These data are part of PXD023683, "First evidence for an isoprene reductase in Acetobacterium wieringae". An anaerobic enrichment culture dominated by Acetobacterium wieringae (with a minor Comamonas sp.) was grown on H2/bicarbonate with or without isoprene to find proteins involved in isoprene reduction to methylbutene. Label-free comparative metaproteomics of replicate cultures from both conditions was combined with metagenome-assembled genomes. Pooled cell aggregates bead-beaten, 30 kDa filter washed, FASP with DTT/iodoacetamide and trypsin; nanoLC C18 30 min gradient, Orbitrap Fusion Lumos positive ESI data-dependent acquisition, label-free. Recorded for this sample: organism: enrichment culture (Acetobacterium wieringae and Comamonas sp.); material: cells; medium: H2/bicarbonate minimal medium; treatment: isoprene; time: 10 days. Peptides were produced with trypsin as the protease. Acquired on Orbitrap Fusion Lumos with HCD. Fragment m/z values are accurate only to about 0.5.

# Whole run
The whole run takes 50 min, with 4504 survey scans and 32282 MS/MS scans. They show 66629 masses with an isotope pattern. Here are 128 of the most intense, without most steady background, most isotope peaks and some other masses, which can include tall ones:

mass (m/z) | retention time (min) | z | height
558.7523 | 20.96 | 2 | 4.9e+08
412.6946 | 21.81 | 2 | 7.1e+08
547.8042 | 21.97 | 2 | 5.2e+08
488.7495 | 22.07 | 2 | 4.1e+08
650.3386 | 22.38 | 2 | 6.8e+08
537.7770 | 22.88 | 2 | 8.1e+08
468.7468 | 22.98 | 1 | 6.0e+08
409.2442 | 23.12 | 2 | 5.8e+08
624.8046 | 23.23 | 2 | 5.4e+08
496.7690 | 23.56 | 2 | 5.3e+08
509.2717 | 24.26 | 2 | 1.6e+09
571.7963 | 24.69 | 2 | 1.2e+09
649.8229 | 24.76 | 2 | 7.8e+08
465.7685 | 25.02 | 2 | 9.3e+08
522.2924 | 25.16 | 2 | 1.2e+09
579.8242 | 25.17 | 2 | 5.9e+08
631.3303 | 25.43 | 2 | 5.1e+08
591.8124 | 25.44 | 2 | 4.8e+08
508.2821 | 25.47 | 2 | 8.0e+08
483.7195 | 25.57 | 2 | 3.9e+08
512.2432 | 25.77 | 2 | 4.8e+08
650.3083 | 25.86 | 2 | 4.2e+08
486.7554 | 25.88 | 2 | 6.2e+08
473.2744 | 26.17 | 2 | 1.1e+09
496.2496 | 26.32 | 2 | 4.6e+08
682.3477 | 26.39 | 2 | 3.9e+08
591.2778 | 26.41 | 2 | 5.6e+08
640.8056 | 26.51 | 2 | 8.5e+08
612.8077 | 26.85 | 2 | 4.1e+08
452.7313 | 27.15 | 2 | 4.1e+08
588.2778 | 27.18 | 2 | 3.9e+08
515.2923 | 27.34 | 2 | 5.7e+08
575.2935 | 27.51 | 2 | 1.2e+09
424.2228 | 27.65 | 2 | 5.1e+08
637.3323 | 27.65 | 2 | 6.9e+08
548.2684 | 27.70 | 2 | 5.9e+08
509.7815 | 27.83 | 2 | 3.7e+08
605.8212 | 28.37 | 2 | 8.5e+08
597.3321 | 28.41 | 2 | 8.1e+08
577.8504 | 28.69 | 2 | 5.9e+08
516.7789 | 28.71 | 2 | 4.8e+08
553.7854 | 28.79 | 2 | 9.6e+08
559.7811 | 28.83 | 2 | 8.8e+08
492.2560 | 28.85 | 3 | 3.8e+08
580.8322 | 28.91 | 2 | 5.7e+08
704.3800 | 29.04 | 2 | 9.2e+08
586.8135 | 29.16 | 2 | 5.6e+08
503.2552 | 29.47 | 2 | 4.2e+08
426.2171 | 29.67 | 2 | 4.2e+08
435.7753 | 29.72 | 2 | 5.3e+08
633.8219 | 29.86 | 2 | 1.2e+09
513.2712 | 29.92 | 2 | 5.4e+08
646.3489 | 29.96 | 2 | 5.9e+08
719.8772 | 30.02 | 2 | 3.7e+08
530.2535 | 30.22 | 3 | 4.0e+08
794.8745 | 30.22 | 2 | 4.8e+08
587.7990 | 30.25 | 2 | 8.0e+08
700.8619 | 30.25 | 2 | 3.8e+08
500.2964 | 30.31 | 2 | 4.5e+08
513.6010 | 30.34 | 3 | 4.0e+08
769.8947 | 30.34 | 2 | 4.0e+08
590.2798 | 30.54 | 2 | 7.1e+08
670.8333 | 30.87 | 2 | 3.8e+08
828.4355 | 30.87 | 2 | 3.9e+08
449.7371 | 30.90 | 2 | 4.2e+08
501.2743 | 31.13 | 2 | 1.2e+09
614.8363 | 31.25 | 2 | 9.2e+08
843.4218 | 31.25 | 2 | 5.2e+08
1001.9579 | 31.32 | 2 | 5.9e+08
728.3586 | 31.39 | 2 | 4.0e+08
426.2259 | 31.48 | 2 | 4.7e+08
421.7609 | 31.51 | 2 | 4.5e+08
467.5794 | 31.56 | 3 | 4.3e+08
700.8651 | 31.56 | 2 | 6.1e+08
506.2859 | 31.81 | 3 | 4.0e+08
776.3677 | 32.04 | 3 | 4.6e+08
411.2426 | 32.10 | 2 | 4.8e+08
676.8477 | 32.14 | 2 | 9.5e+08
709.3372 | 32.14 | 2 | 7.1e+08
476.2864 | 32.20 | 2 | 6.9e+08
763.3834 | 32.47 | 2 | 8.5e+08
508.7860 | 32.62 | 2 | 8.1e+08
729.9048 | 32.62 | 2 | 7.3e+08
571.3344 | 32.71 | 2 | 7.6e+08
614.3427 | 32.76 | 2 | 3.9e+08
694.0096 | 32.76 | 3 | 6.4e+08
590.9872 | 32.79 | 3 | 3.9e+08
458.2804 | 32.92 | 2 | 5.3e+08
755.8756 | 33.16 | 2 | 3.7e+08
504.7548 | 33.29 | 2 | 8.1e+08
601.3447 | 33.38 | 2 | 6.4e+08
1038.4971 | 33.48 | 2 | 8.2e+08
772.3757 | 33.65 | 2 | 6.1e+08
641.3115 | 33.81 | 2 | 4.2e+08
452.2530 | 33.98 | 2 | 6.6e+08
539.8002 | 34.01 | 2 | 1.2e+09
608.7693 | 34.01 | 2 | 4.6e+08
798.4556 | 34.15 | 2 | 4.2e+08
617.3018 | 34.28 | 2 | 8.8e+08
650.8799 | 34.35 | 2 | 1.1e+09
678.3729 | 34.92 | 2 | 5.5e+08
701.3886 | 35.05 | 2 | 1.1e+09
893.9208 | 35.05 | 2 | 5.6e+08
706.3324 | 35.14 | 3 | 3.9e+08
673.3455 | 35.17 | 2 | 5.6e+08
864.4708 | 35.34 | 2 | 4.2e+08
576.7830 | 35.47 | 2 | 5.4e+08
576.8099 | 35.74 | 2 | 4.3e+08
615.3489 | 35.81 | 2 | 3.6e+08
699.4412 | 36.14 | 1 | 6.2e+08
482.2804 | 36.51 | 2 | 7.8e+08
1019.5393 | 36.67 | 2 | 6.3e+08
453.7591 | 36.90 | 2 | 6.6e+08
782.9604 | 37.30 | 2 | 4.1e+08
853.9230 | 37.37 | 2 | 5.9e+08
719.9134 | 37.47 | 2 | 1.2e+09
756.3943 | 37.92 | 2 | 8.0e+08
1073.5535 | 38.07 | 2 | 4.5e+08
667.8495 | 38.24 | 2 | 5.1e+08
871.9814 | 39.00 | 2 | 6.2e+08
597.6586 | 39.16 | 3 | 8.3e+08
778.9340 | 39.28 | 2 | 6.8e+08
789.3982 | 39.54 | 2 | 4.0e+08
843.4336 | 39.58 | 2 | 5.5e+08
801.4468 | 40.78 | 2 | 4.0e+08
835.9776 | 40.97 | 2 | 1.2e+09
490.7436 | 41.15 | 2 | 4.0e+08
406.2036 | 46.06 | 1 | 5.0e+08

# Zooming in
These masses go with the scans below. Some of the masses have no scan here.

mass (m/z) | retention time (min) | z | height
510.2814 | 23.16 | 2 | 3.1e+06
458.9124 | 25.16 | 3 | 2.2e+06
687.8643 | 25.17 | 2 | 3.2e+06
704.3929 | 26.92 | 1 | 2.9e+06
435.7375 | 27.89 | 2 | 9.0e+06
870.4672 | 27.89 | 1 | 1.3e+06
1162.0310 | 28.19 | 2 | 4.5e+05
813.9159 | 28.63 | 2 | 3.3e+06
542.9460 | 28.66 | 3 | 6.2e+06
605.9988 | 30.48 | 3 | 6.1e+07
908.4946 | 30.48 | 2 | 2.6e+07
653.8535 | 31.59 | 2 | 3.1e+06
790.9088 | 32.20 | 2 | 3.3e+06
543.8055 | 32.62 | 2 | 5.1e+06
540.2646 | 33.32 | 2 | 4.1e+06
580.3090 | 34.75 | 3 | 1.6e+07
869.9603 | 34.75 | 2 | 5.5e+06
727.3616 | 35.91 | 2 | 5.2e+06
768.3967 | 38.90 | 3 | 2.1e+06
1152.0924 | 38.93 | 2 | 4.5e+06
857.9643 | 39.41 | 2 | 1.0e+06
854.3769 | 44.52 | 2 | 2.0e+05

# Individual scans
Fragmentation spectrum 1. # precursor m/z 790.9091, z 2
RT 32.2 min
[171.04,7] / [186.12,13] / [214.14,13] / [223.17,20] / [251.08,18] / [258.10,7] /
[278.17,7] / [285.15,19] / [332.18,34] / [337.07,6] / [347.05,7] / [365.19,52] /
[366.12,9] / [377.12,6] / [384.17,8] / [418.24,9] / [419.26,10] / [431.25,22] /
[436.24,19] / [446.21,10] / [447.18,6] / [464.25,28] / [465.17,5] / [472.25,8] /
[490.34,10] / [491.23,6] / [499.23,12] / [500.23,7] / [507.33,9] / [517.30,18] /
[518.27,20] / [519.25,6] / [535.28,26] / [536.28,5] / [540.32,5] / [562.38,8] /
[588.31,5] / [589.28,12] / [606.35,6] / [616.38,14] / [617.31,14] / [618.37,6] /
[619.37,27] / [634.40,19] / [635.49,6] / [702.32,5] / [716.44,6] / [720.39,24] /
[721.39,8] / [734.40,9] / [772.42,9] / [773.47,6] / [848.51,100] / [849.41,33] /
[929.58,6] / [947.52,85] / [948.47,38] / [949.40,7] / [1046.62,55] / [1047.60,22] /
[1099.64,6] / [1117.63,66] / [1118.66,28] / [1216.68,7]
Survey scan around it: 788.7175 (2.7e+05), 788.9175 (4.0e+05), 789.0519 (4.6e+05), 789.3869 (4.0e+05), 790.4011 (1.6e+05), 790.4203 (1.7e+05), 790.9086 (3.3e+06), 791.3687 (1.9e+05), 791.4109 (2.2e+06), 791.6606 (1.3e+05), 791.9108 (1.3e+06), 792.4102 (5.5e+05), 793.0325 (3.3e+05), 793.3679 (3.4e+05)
Possible sequences:
#1 SYNVAVVGATGMVGQK [very strong]
Identified fragments:
mz,ion
332.18,y3
431.25,y4
562.38,y5
619.37,y6
720.39,y7
848.51,y9
947.52,y10
1046.62,y11
1117.63,y12
1216.68,y13
251.08,b2
365.19,b3
464.25,b4
535.28,b5
634.40,b6
258.10,y2-NH3
702.32,y7-H2O
929.58,y10-H2O
1099.64,y12-H2O
347.05,b3-H2O
446.21,b4-H2O
517.30,b5-H2O
518.27,b5-NH3
616.38,b6-H2O
716.44,b7-NH3
772.42,b8-H2O
223.17,a2
337.07,a3
436.24,a4
507.33,a5
606.35,a6
366.12,b3 M+1
465.17,b4 M+1
519.25,b5-NH3 M+1
536.28,b5 M+1
635.49,b6 M+1
721.39,y7 M+1
849.41,y9 M+1
948.47,y10 M+1
1047.60,y11 M+1
1118.66,y12 M+1

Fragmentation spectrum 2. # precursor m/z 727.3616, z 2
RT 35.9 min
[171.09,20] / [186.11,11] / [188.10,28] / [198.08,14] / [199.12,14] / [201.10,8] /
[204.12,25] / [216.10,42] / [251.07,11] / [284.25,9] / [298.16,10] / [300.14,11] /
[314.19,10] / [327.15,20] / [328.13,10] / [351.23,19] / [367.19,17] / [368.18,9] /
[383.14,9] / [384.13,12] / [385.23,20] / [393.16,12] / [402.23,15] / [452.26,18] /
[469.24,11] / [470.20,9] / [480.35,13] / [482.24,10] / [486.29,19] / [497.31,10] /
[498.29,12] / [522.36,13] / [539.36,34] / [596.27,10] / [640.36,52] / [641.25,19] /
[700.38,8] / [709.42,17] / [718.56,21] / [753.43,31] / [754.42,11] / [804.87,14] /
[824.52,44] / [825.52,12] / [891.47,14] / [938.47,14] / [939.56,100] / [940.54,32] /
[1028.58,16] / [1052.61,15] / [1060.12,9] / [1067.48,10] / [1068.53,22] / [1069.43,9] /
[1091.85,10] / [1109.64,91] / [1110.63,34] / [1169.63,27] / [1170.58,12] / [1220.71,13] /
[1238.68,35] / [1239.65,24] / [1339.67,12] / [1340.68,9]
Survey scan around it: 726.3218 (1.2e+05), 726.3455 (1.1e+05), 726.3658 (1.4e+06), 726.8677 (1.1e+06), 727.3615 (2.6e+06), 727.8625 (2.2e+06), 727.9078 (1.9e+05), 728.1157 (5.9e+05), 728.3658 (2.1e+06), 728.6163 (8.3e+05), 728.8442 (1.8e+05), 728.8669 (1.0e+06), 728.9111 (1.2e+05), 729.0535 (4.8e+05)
Possible sequences:
#1 NTEGLDALTSTFGK [very strong]
Identified fragments:
mz,ion
204.12,y2
351.23,y3
452.26,y4
539.36,y5
640.36,y6
753.43,y7
824.52,y8
939.56,y9
1052.61,y10
1109.64,y11
1238.68,y12
1339.67,y13
216.10,b2
402.23,b4
186.11,y2-H2O
198.08,b2-H2O
199.12,b2-NH3
327.15,b3-H2O
384.13,b4-H2O
385.23,b4-NH3
497.31,b5-H2O
498.29,b5-NH3
188.10,a2
718.56,precursor-H2O++
641.25,y6 M+1
754.42,y7 M+1
825.52,y8 M+1
940.54,y9 M+1
1110.63,y11 M+1
1239.65,y12 M+1
1340.68,y13 M+1

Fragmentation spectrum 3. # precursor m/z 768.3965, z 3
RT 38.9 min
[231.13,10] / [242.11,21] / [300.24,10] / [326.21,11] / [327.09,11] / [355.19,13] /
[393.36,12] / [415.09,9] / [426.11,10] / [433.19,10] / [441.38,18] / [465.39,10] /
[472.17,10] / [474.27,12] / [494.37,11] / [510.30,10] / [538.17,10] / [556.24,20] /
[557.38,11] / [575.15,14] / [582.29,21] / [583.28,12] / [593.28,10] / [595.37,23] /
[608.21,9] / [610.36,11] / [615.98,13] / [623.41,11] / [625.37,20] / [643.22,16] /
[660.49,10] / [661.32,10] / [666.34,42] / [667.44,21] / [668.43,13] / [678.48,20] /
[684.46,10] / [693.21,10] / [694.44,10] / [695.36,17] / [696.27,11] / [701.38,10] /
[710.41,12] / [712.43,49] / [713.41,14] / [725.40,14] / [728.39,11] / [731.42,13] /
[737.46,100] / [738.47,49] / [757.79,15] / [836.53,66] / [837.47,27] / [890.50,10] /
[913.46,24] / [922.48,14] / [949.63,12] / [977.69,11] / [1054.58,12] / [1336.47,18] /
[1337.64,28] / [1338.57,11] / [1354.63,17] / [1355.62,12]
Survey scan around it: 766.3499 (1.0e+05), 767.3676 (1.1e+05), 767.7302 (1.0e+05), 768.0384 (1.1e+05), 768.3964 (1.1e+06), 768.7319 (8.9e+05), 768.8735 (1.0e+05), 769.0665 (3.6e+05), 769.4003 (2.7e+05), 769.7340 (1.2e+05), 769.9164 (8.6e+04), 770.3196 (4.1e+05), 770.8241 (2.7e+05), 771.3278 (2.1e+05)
Possible sequences:
#1 IQLNNEPIDDDSLVAATTFVK [very strong]
Identified fragments:
mz,ion
393.36,y3
494.37,y4
595.37,y5
666.34,y6
737.46,y7
836.53,y8
949.63,y9
242.11,b2
355.19,b3
712.43,b6
922.48,b8
1354.63,b12
694.44,b6-H2O
695.36,b6-NH3
725.40,b13-H2O++
667.44,y6 M+1
713.41,b6 M+1
738.47,y7 M+1
837.47,y8 M+1
1355.62,b12 M+1

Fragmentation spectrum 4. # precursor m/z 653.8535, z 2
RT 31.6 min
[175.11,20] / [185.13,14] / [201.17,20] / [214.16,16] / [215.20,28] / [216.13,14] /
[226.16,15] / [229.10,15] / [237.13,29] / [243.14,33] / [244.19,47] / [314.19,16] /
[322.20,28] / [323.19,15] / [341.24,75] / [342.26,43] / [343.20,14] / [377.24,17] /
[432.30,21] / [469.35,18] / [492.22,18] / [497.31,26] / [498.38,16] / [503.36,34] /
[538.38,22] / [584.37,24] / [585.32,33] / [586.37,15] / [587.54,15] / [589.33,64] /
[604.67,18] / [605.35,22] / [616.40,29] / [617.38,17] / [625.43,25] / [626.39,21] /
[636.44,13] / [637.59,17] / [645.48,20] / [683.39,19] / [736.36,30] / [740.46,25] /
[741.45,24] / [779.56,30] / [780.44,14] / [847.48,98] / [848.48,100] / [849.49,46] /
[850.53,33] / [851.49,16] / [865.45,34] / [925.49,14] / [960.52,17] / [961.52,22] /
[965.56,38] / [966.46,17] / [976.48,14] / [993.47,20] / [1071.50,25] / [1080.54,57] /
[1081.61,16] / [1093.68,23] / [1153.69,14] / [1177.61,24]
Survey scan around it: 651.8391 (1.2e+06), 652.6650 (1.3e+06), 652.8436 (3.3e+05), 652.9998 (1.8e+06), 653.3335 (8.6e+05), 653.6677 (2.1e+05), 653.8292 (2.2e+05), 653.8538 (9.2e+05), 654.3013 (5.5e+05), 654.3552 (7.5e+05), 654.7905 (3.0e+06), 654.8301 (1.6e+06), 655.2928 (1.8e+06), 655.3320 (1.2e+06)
Possible sequences:
#1 VNQDAYLAATIK [strong]
Identified fragments:
mz,ion
432.30,y4
503.36,y5
616.40,y6
779.56,y7
850.53,y8
965.56,y9
1093.68,y10
214.16,b2
314.19,a3
780.44,y7 M+1
851.49,y8 M+1
966.46,y9 M+1

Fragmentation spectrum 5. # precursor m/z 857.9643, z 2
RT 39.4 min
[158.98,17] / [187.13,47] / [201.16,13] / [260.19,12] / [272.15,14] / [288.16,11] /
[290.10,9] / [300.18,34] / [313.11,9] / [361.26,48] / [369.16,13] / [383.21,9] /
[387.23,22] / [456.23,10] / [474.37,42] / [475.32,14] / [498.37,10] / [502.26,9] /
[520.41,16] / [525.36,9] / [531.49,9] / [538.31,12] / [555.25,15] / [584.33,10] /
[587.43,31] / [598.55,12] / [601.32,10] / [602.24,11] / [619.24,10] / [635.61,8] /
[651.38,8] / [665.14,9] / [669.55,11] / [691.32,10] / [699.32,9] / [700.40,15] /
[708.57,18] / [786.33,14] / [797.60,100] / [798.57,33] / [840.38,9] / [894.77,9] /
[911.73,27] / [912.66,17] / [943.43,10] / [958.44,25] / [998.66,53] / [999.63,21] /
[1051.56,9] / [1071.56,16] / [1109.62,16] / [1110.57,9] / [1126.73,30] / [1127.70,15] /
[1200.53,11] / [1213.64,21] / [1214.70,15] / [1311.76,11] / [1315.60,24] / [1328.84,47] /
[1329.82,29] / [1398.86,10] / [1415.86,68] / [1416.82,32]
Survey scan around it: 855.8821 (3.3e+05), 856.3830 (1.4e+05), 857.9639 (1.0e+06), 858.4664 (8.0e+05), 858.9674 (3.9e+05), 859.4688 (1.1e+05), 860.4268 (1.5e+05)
Possible sequences:
#1 DALSN(deam)SQSNPLLLTLK [strong]
#2 DALSNSQSN(deam)PLLLTLK [very weak]
Localization is not certain.
Identified fragments for the leading candidate:
mz,ion
260.19,y2
361.26,y3
474.37,y4
587.43,y5
797.60,y7
911.73,y8
998.66,y9
1126.73,y10
1328.84,y12
665.14,y12++
1415.86,y13
708.57,y13++
187.13,b2
300.18,b3
387.23,b4
502.26,b5
1311.76,y12-NH3
369.16,b4-H2O
699.32,b7-H2O
786.33,b8-H2O
272.15,a3
700.40,b7-NH3 or y6
1213.64,y11 or a12
475.32,y4 M+1
798.57,y7 M+1
912.66,y8 M+1
999.63,y9 M+1
1127.70,y10 M+1
1329.82,y12 M+1
1416.82,y13 M+1

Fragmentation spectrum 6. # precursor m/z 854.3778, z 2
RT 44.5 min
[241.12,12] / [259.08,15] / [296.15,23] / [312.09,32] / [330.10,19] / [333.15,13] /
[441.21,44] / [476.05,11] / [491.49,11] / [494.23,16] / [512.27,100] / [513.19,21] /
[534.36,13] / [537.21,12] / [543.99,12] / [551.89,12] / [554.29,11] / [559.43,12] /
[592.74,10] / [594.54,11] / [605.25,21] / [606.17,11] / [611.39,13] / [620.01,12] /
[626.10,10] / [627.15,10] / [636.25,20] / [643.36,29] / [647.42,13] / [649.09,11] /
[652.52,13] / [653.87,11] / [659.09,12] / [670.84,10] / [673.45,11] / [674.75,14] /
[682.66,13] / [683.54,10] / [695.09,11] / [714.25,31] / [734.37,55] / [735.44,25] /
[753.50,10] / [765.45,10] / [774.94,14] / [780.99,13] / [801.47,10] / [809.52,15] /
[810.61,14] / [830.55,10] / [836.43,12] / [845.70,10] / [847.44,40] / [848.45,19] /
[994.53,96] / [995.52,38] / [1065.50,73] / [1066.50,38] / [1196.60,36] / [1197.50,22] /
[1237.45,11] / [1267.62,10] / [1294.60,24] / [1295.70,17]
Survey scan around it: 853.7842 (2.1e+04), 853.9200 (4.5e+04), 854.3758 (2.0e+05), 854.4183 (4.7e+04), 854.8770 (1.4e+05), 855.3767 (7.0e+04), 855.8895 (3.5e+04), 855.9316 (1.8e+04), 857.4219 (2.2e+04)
Possible sequences:
#1 (pyro)-QAEEAMAFIENNMAR [very strong]
Identified fragments:
mz,ion
605.25,y5
734.37,y6
847.44,y7
994.53,y8
1065.50,y9
1196.60,y10
1267.62,y11
312.09,b3
441.21,b4
512.27,b5
643.36,b6
714.25,b7
494.23,b5-H2O
845.70,precursor-H2O++
513.19,b5 M+1
606.17,y5 M+1
735.44,y6 M+1
848.45,y7 M+1
995.52,y8 M+1
1066.50,y9 M+1
1197.50,y10 M+1

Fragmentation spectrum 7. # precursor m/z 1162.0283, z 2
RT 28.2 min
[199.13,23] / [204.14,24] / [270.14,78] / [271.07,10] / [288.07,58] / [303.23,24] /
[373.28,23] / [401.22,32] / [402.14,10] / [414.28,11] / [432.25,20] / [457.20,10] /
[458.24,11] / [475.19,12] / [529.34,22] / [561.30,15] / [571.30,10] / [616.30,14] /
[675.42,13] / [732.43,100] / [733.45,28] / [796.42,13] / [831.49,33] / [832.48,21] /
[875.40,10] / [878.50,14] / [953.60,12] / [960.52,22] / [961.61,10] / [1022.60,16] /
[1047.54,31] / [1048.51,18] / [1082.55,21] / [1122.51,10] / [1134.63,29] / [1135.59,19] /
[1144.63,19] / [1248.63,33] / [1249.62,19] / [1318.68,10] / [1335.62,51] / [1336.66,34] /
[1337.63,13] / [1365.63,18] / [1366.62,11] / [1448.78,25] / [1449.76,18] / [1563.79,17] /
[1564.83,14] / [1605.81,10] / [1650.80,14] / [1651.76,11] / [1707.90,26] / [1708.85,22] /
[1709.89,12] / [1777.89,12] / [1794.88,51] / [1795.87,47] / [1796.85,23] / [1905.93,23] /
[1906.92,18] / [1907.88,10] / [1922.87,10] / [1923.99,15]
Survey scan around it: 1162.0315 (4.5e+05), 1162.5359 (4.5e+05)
Possible sequences:
#1 DTAIQSGSDLSNSSEVGNEEVGK [very strong]
Identified fragments:
mz,ion
204.14,y2
303.23,y3
432.25,y4
561.30,y5
675.42,y6
732.43,y7
831.49,y8
960.52,y9
1047.54,y10
1134.63,y11
1248.63,y12
1335.62,y13
1448.78,y14
1563.79,y15
1650.80,y16
1707.90,y17
1794.88,y18
1922.87,y19
288.07,b3
401.22,b4
529.34,b5
616.30,b6
875.40,b9
414.28,y4-H2O
1318.68,y13-NH3
1777.89,y18-NH3
1905.93,y19-NH3
199.13,b2-H2O
270.14,b3-H2O
373.28,a4
402.14,b4 M+1
733.45,y7 M+1
832.48,y8 M+1
961.61,y9 M+1
1048.51,y10 M+1
1135.59,y11 M+1
1249.62,y12 M+1
1336.66,y13 M+1
1449.76,y14 M+1
1564.83,y15 M+1
1651.76,y16 M+1
1708.85,y17 M+1
1795.87,y18 M+1
1906.92,y19-NH3 M+1

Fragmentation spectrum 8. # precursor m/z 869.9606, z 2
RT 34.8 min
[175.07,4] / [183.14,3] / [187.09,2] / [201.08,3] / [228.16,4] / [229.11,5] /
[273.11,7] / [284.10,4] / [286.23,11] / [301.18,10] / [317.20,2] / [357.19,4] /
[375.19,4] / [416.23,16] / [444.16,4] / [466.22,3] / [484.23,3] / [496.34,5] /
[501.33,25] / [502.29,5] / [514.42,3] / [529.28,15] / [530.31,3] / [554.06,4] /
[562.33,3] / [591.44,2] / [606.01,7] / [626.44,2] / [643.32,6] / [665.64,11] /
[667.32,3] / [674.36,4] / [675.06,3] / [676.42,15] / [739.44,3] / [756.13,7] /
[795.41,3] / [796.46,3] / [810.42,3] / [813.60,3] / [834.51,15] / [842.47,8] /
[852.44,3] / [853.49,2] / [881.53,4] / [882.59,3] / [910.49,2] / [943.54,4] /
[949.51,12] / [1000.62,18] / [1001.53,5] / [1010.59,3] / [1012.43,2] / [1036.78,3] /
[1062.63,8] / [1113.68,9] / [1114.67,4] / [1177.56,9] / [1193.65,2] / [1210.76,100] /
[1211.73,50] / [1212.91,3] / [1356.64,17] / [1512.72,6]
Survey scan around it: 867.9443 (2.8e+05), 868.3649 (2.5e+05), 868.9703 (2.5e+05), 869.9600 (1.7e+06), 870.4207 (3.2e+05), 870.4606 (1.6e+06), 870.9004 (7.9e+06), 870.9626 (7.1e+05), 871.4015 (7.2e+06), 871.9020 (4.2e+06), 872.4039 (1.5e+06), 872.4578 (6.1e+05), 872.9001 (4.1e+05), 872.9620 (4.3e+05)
Possible sequences:
#1 IDYHPIGGEIIDLQR [very strong]
Identified fragments:
mz,ion
175.07,y1
416.23,y3
943.54,y8
1000.62,y9
1113.68,y10
1210.76,y11
606.01,y11++
674.36,y12++
756.13,y13++
813.60,y14++
229.11,b2
529.28,b4
796.46,b7
853.49,b8
286.23,y2-NH3
1193.65,y11-NH3
665.64,y12-H2O++
375.19,b3-NH3
201.08,a2
501.33,a4
530.31,b4 M+1
1001.53,y9 M+1
1114.67,y10 M+1
1211.73,y11 M+1

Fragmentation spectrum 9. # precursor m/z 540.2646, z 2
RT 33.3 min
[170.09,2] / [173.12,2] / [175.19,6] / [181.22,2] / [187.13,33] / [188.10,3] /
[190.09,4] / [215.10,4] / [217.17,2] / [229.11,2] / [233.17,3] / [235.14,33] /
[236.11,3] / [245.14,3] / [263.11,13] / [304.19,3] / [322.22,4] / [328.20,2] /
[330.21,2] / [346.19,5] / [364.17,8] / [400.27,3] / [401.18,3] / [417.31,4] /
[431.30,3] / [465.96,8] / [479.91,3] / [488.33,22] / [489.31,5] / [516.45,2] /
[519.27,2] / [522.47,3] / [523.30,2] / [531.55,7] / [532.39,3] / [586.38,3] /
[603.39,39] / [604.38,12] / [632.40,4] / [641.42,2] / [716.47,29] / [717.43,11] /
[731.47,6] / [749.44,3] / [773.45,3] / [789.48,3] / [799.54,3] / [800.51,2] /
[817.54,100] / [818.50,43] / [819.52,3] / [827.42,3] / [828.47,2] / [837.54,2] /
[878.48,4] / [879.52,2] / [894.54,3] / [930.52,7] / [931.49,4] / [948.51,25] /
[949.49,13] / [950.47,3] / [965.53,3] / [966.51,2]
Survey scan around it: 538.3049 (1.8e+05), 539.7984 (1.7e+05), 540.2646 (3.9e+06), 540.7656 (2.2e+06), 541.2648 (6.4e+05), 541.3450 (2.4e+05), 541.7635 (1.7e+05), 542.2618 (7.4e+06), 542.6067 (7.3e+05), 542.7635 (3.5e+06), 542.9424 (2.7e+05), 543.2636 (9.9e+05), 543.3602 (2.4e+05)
Possible sequences:
#1 MMTLDAIER [very strong]
Identified fragments:
mz,ion
175.19,y1
304.19,y2
417.31,y3
488.33,y4
603.39,y5
716.47,y6
817.54,y7
948.51,y8
263.11,b2
364.17,b3
586.38,y5-NH3
799.54,y7-H2O
930.52,y8-H2O
465.96,y8-H2O++
245.14,b2-H2O
346.19,b3-H2O
235.14,a2
489.31,y4 M+1
604.38,y5 M+1
717.43,y6 M+1
818.50,y7 M+1
949.49,y8 M+1

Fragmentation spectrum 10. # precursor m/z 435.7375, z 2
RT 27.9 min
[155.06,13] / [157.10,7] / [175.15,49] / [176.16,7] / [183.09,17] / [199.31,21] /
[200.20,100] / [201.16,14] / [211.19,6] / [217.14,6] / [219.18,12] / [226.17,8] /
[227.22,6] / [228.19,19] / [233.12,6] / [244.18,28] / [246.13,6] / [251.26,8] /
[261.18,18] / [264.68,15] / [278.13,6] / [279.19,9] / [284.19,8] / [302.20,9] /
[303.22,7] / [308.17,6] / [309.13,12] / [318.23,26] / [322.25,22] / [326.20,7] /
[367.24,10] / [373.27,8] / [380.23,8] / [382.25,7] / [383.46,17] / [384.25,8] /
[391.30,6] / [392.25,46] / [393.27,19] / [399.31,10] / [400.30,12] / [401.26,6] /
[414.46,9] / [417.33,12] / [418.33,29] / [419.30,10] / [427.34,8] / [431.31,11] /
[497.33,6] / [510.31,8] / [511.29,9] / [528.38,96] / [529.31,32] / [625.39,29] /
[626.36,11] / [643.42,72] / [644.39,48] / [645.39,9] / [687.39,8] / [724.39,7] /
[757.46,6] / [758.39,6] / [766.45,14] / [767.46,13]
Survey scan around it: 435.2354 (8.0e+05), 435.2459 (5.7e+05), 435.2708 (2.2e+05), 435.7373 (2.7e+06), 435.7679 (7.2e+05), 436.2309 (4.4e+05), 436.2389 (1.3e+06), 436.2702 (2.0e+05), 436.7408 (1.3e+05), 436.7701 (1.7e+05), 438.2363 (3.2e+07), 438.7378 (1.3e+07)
Possible sequences:
#1 NIDPLGNK [strong]
Identified fragments:
mz,ion
261.18,y2
318.23,y3
431.31,y4
528.38,y5
264.68,y5++
643.42,y6
322.25,y6++
228.19,b2
724.39,b7
244.18,y2-NH3
511.29,y5-NH3
625.39,y6-H2O
211.19,b2-NH3
326.20,b3-NH3
200.20,a2
529.31,y5 M+1

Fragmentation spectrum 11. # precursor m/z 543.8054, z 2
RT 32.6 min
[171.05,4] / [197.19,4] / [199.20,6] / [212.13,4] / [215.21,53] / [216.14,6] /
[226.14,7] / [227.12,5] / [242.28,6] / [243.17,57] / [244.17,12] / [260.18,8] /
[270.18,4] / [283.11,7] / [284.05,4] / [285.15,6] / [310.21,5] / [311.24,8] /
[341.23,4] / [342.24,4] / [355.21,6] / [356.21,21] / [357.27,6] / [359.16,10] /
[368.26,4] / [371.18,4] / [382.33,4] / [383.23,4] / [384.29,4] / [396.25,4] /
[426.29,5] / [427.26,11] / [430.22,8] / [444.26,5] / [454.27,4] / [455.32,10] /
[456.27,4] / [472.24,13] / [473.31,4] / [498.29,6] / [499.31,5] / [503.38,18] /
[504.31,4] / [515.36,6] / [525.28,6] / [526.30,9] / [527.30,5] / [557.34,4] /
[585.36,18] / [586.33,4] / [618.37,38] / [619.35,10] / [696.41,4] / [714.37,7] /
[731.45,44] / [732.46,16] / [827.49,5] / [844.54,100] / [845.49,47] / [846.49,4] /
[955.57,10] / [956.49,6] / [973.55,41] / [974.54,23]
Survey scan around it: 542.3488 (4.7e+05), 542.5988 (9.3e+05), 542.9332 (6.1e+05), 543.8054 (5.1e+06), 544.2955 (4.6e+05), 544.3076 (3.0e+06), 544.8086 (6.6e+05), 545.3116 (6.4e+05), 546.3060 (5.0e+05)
Possible sequences:
#1 IELIDNEIK [strong]
Identified fragments:
mz,ion
260.18,y2
503.38,y4
618.37,y5
731.45,y6
844.54,y7
973.55,y8
243.17,b2
356.21,b3
242.28,y2-H2O
371.18,y3-H2O
714.37,y6-NH3
955.57,y8-H2O
215.21,a2
357.27,b3 M+1
504.31,y4 M+1
619.35,y5 M+1
732.46,y6 M+1
845.49,y7 M+1
974.54,y8 M+1

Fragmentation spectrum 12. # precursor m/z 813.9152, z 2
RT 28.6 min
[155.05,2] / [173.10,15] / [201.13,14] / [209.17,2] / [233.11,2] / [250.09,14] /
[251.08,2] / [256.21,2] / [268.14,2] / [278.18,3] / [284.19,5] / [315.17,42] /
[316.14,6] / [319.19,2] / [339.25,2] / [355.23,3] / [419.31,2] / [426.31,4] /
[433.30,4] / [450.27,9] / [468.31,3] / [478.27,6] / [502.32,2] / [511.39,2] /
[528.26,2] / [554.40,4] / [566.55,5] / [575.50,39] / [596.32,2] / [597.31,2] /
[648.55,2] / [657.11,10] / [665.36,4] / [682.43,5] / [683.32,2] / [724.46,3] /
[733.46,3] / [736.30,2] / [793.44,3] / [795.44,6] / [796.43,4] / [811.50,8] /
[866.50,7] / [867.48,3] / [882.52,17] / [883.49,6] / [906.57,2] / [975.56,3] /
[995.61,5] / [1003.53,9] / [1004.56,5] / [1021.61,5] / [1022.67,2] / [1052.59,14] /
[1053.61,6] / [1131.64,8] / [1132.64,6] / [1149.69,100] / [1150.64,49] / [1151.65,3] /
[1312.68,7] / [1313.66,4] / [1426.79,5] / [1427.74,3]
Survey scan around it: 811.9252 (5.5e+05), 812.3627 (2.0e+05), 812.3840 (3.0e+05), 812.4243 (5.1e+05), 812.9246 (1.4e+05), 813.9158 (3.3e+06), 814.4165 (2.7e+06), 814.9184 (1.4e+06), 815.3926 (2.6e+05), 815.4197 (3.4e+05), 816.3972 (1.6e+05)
Possible sequences:
#1 SINYPGLAEQQAAHK [very strong]
Identified fragments:
mz,ion
284.19,y2
355.23,y3
426.31,y4
554.40,y5
682.43,y6
811.50,y7
882.52,y8
995.61,y9
1052.59,y10
1149.69,y11
575.50,y11++
1312.68,y12
657.11,y12++
1426.79,y13
201.13,b2
315.17,b3
478.27,b4
665.36,y6-NH3
793.44,y7-H2O
1131.64,y11-H2O
173.10,a2
450.27,a4
683.32,y6 M+1
883.49,y8 M+1
1053.61,y10 M+1
1150.64,y11 M+1
1313.66,y12 M+1
1427.74,y13 M+1

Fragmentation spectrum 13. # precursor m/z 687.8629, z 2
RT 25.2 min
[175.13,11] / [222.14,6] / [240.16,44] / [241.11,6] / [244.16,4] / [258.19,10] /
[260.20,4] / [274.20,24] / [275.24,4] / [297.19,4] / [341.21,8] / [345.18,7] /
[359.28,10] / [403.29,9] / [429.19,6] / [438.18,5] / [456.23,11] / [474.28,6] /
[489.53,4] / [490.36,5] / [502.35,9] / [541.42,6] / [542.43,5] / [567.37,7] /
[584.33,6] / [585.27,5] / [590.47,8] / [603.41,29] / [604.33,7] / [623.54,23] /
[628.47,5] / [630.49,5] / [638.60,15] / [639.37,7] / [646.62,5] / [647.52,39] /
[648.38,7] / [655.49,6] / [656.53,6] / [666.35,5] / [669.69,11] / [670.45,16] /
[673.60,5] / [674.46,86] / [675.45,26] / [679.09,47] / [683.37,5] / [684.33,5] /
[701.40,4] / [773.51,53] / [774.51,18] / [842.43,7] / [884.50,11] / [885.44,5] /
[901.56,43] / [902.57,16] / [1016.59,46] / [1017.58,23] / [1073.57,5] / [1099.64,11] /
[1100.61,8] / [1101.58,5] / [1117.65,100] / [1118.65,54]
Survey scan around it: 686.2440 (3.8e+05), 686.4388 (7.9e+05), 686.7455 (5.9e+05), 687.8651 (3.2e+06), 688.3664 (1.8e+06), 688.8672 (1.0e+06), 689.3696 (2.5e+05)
Possible sequences:
#1 EKTDQVATVEVR [very strong]
Identified fragments:
mz,ion
175.13,y1
274.20,y2
403.29,y3
502.35,y4
603.41,y5
674.46,y6
773.51,y7
901.56,y8
1016.59,y9
1117.65,y10
623.54,y11++
258.19,b2
359.28,b3
474.28,b4
701.40,b6
1101.58,b10
884.50,y8-NH3
1099.64,y10-H2O
240.16,b2-H2O
341.21,b3-H2O
456.23,b4-H2O
584.33,b5-H2O
683.37,b6-H2O
1073.57,a10
679.09,precursor-H2O++
604.33,y5 M+1
675.45,y6 M+1
774.51,y7 M+1
885.44,y8-NH3 M+1
902.57,y8 M+1
1017.58,y9 M+1
1118.65,y10 M+1

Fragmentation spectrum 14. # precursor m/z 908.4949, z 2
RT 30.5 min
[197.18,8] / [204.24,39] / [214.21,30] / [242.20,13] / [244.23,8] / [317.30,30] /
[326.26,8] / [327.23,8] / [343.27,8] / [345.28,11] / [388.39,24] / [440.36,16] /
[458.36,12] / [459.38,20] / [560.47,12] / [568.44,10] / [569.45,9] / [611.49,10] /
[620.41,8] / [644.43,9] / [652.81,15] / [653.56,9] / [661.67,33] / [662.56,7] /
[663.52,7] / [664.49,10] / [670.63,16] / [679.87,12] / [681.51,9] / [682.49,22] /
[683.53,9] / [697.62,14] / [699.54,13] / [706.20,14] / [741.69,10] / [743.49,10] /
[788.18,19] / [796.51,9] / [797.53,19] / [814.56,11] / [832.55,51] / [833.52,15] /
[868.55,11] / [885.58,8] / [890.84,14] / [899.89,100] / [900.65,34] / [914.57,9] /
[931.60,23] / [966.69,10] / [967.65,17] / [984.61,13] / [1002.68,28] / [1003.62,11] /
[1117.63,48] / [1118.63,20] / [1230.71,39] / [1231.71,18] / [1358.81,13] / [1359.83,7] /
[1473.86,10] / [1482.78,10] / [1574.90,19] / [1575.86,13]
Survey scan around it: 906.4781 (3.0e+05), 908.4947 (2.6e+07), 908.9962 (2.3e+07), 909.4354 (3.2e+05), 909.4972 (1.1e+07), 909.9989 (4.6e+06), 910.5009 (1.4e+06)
Possible sequences:
#1 QITDKLDAVGNTTAAIGK [very strong]
Identified fragments:
mz,ion
204.24,y2
317.30,y3
388.39,y4
459.38,y5
560.47,y6
661.67,y7
832.55,y9
931.60,y10
1002.68,y11
1117.63,y12
1230.71,y13
1358.81,y14
1473.86,y15
1574.90,y16
788.18,y16++
242.20,b2
343.27,b3
458.36,b4
699.54,b6
814.56,b7
885.58,b8
984.61,b9
644.43,y7-NH3
914.57,y10-NH3
326.26,b3-NH3
440.36,b4-H2O
568.44,b5-H2O
681.51,b6-H2O
682.49,b6-NH3
796.51,b7-H2O
797.53,b7-NH3
868.55,b8-NH3
966.69,b9-H2O
967.65,b9-NH3
1482.78,b15-NH3
214.21,a2
899.89,precursor-H2O++
662.56,y7 M+1
683.53,b6-NH3 M+1
833.52,y9 M+1
1003.62,y11 M+1
1118.63,y12 M+1
1231.71,y13 M+1
1359.83,y14 M+1
1575.86,y16 M+1

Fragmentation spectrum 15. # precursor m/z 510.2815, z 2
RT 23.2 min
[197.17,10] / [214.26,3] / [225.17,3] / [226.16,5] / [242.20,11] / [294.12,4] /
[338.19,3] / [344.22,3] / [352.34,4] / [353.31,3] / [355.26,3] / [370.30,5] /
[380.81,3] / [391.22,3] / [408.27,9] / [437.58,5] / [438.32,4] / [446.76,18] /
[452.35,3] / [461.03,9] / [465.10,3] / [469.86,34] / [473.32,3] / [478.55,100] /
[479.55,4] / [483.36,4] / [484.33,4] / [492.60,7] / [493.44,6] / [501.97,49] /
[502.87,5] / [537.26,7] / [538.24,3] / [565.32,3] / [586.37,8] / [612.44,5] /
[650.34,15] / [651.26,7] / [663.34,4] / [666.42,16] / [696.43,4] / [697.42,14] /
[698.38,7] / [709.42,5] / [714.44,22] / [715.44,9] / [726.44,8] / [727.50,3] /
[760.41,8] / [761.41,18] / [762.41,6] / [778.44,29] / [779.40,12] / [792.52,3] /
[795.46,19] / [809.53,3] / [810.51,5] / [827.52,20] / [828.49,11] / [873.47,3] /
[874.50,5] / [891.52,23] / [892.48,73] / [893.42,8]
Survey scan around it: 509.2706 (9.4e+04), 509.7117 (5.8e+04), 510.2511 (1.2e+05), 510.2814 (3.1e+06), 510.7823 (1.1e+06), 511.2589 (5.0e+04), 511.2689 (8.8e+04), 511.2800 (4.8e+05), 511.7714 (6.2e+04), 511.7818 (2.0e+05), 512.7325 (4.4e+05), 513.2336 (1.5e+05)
Possible sequences:
#1 KIQLENM(ox)K [very strong]
Identified fragments:
mz,ion
294.12,y2
408.27,y3
537.26,y4
650.34,y5
778.44,y6
891.52,y7
242.20,b2
370.30,b3
483.36,b4
612.44,b5
726.44,b6
391.22,y3-NH3
760.41,y6-H2O
761.41,y6-NH3
874.50,y7-NH3
225.17,b2-NH3
352.34,b3-H2O
709.42,b6-NH3
214.26,a2
538.24,y4 M+1
651.26,y5 M+1
727.50,b6 M+1
762.41,y6-NH3 M+1
779.40,y6 M+1

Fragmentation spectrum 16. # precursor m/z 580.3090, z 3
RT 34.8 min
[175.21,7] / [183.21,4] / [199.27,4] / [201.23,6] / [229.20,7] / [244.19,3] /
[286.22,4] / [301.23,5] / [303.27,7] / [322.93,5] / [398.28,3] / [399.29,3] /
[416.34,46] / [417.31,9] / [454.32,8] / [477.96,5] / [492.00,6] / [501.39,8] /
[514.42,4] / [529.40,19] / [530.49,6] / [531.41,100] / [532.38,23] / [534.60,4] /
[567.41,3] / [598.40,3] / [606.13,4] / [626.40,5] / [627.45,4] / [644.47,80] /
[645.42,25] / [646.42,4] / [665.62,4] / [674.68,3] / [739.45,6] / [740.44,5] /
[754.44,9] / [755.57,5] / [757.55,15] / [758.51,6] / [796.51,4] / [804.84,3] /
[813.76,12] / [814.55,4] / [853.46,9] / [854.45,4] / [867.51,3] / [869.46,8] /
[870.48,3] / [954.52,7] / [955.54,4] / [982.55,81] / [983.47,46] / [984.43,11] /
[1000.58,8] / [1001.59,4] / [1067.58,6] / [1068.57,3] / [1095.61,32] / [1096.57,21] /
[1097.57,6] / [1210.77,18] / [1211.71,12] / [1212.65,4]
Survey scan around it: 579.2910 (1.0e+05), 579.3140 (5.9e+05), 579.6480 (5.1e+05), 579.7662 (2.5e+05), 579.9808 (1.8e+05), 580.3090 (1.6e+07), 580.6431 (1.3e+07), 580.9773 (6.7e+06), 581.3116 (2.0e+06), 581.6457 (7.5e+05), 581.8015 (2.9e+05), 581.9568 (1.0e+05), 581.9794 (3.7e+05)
The same neutral mass as scan 8, at another charge and at about the same time. Shared peaks include scan 8's b8, y1, y3, y9, y11, y11++, y12++ and y14++.
Possible sequences:
#1 IDYHPIGGEIIDLQR [very strong]
Identified fragments:
mz,ion
175.21,y1
303.27,y2
416.34,y3
531.41,y4
644.47,y5
757.55,y6
1000.58,y9
1210.77,y11
606.13,y11++
674.68,y12++
813.76,y14++
229.20,b2
529.40,b4
739.45,b6
796.51,b7
853.46,b8
982.55,b9
1095.61,b10
286.22,y2-NH3
514.42,y4-NH3
869.46,y7-NH3
201.23,a2
598.40,a5
417.31,y3 M+1
530.49,b4 M+1
532.38,y4 M+1
645.42,y5 M+1
758.51,y6 M+1
854.45,b8 M+1
870.48,y7-NH3 M+1
983.47,b9 M+1
1001.59,y9 M+1
1096.57,b10 M+1
1211.71,y11 M+1

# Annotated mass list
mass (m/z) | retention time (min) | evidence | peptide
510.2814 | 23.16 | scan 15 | KIQLENM(ox)K
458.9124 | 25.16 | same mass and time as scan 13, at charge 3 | EKTDQVATVEVR
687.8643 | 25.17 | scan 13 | EKTDQVATVEVR
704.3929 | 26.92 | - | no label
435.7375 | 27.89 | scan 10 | NIDPLGNK
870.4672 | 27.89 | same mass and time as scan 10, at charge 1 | NIDPLGNK
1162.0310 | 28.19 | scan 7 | DTAIQSGSDLSNSSEVGNEEVGK
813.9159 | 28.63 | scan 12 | SINYPGLAEQQAAHK
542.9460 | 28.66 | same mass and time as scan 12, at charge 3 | SINYPGLAEQQAAHK
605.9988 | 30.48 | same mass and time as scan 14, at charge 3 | QITDKLDAVGNTTAAIGK
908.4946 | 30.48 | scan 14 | QITDKLDAVGNTTAAIGK
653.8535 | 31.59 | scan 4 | VNQDAYLAATIK
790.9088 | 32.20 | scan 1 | SYNVAVVGATGMVGQK
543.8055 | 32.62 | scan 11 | IELIDNEIK
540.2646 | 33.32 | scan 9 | MMTLDAIER
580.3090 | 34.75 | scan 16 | IDYHPIGGEIIDLQR
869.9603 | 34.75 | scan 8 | IDYHPIGGEIIDLQR
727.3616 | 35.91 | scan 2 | NTEGLDALTSTFGK
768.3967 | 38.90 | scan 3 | IQLNNEPIDDDSLVAATTFVK
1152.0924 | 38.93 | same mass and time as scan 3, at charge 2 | IQLNNEPIDDDSLVAATTFVK
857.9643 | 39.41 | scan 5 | DALSN(deam)SQSNPLLLTLK (site uncertain)
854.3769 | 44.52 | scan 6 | (pyro)-QAEEAMAFIENNMAR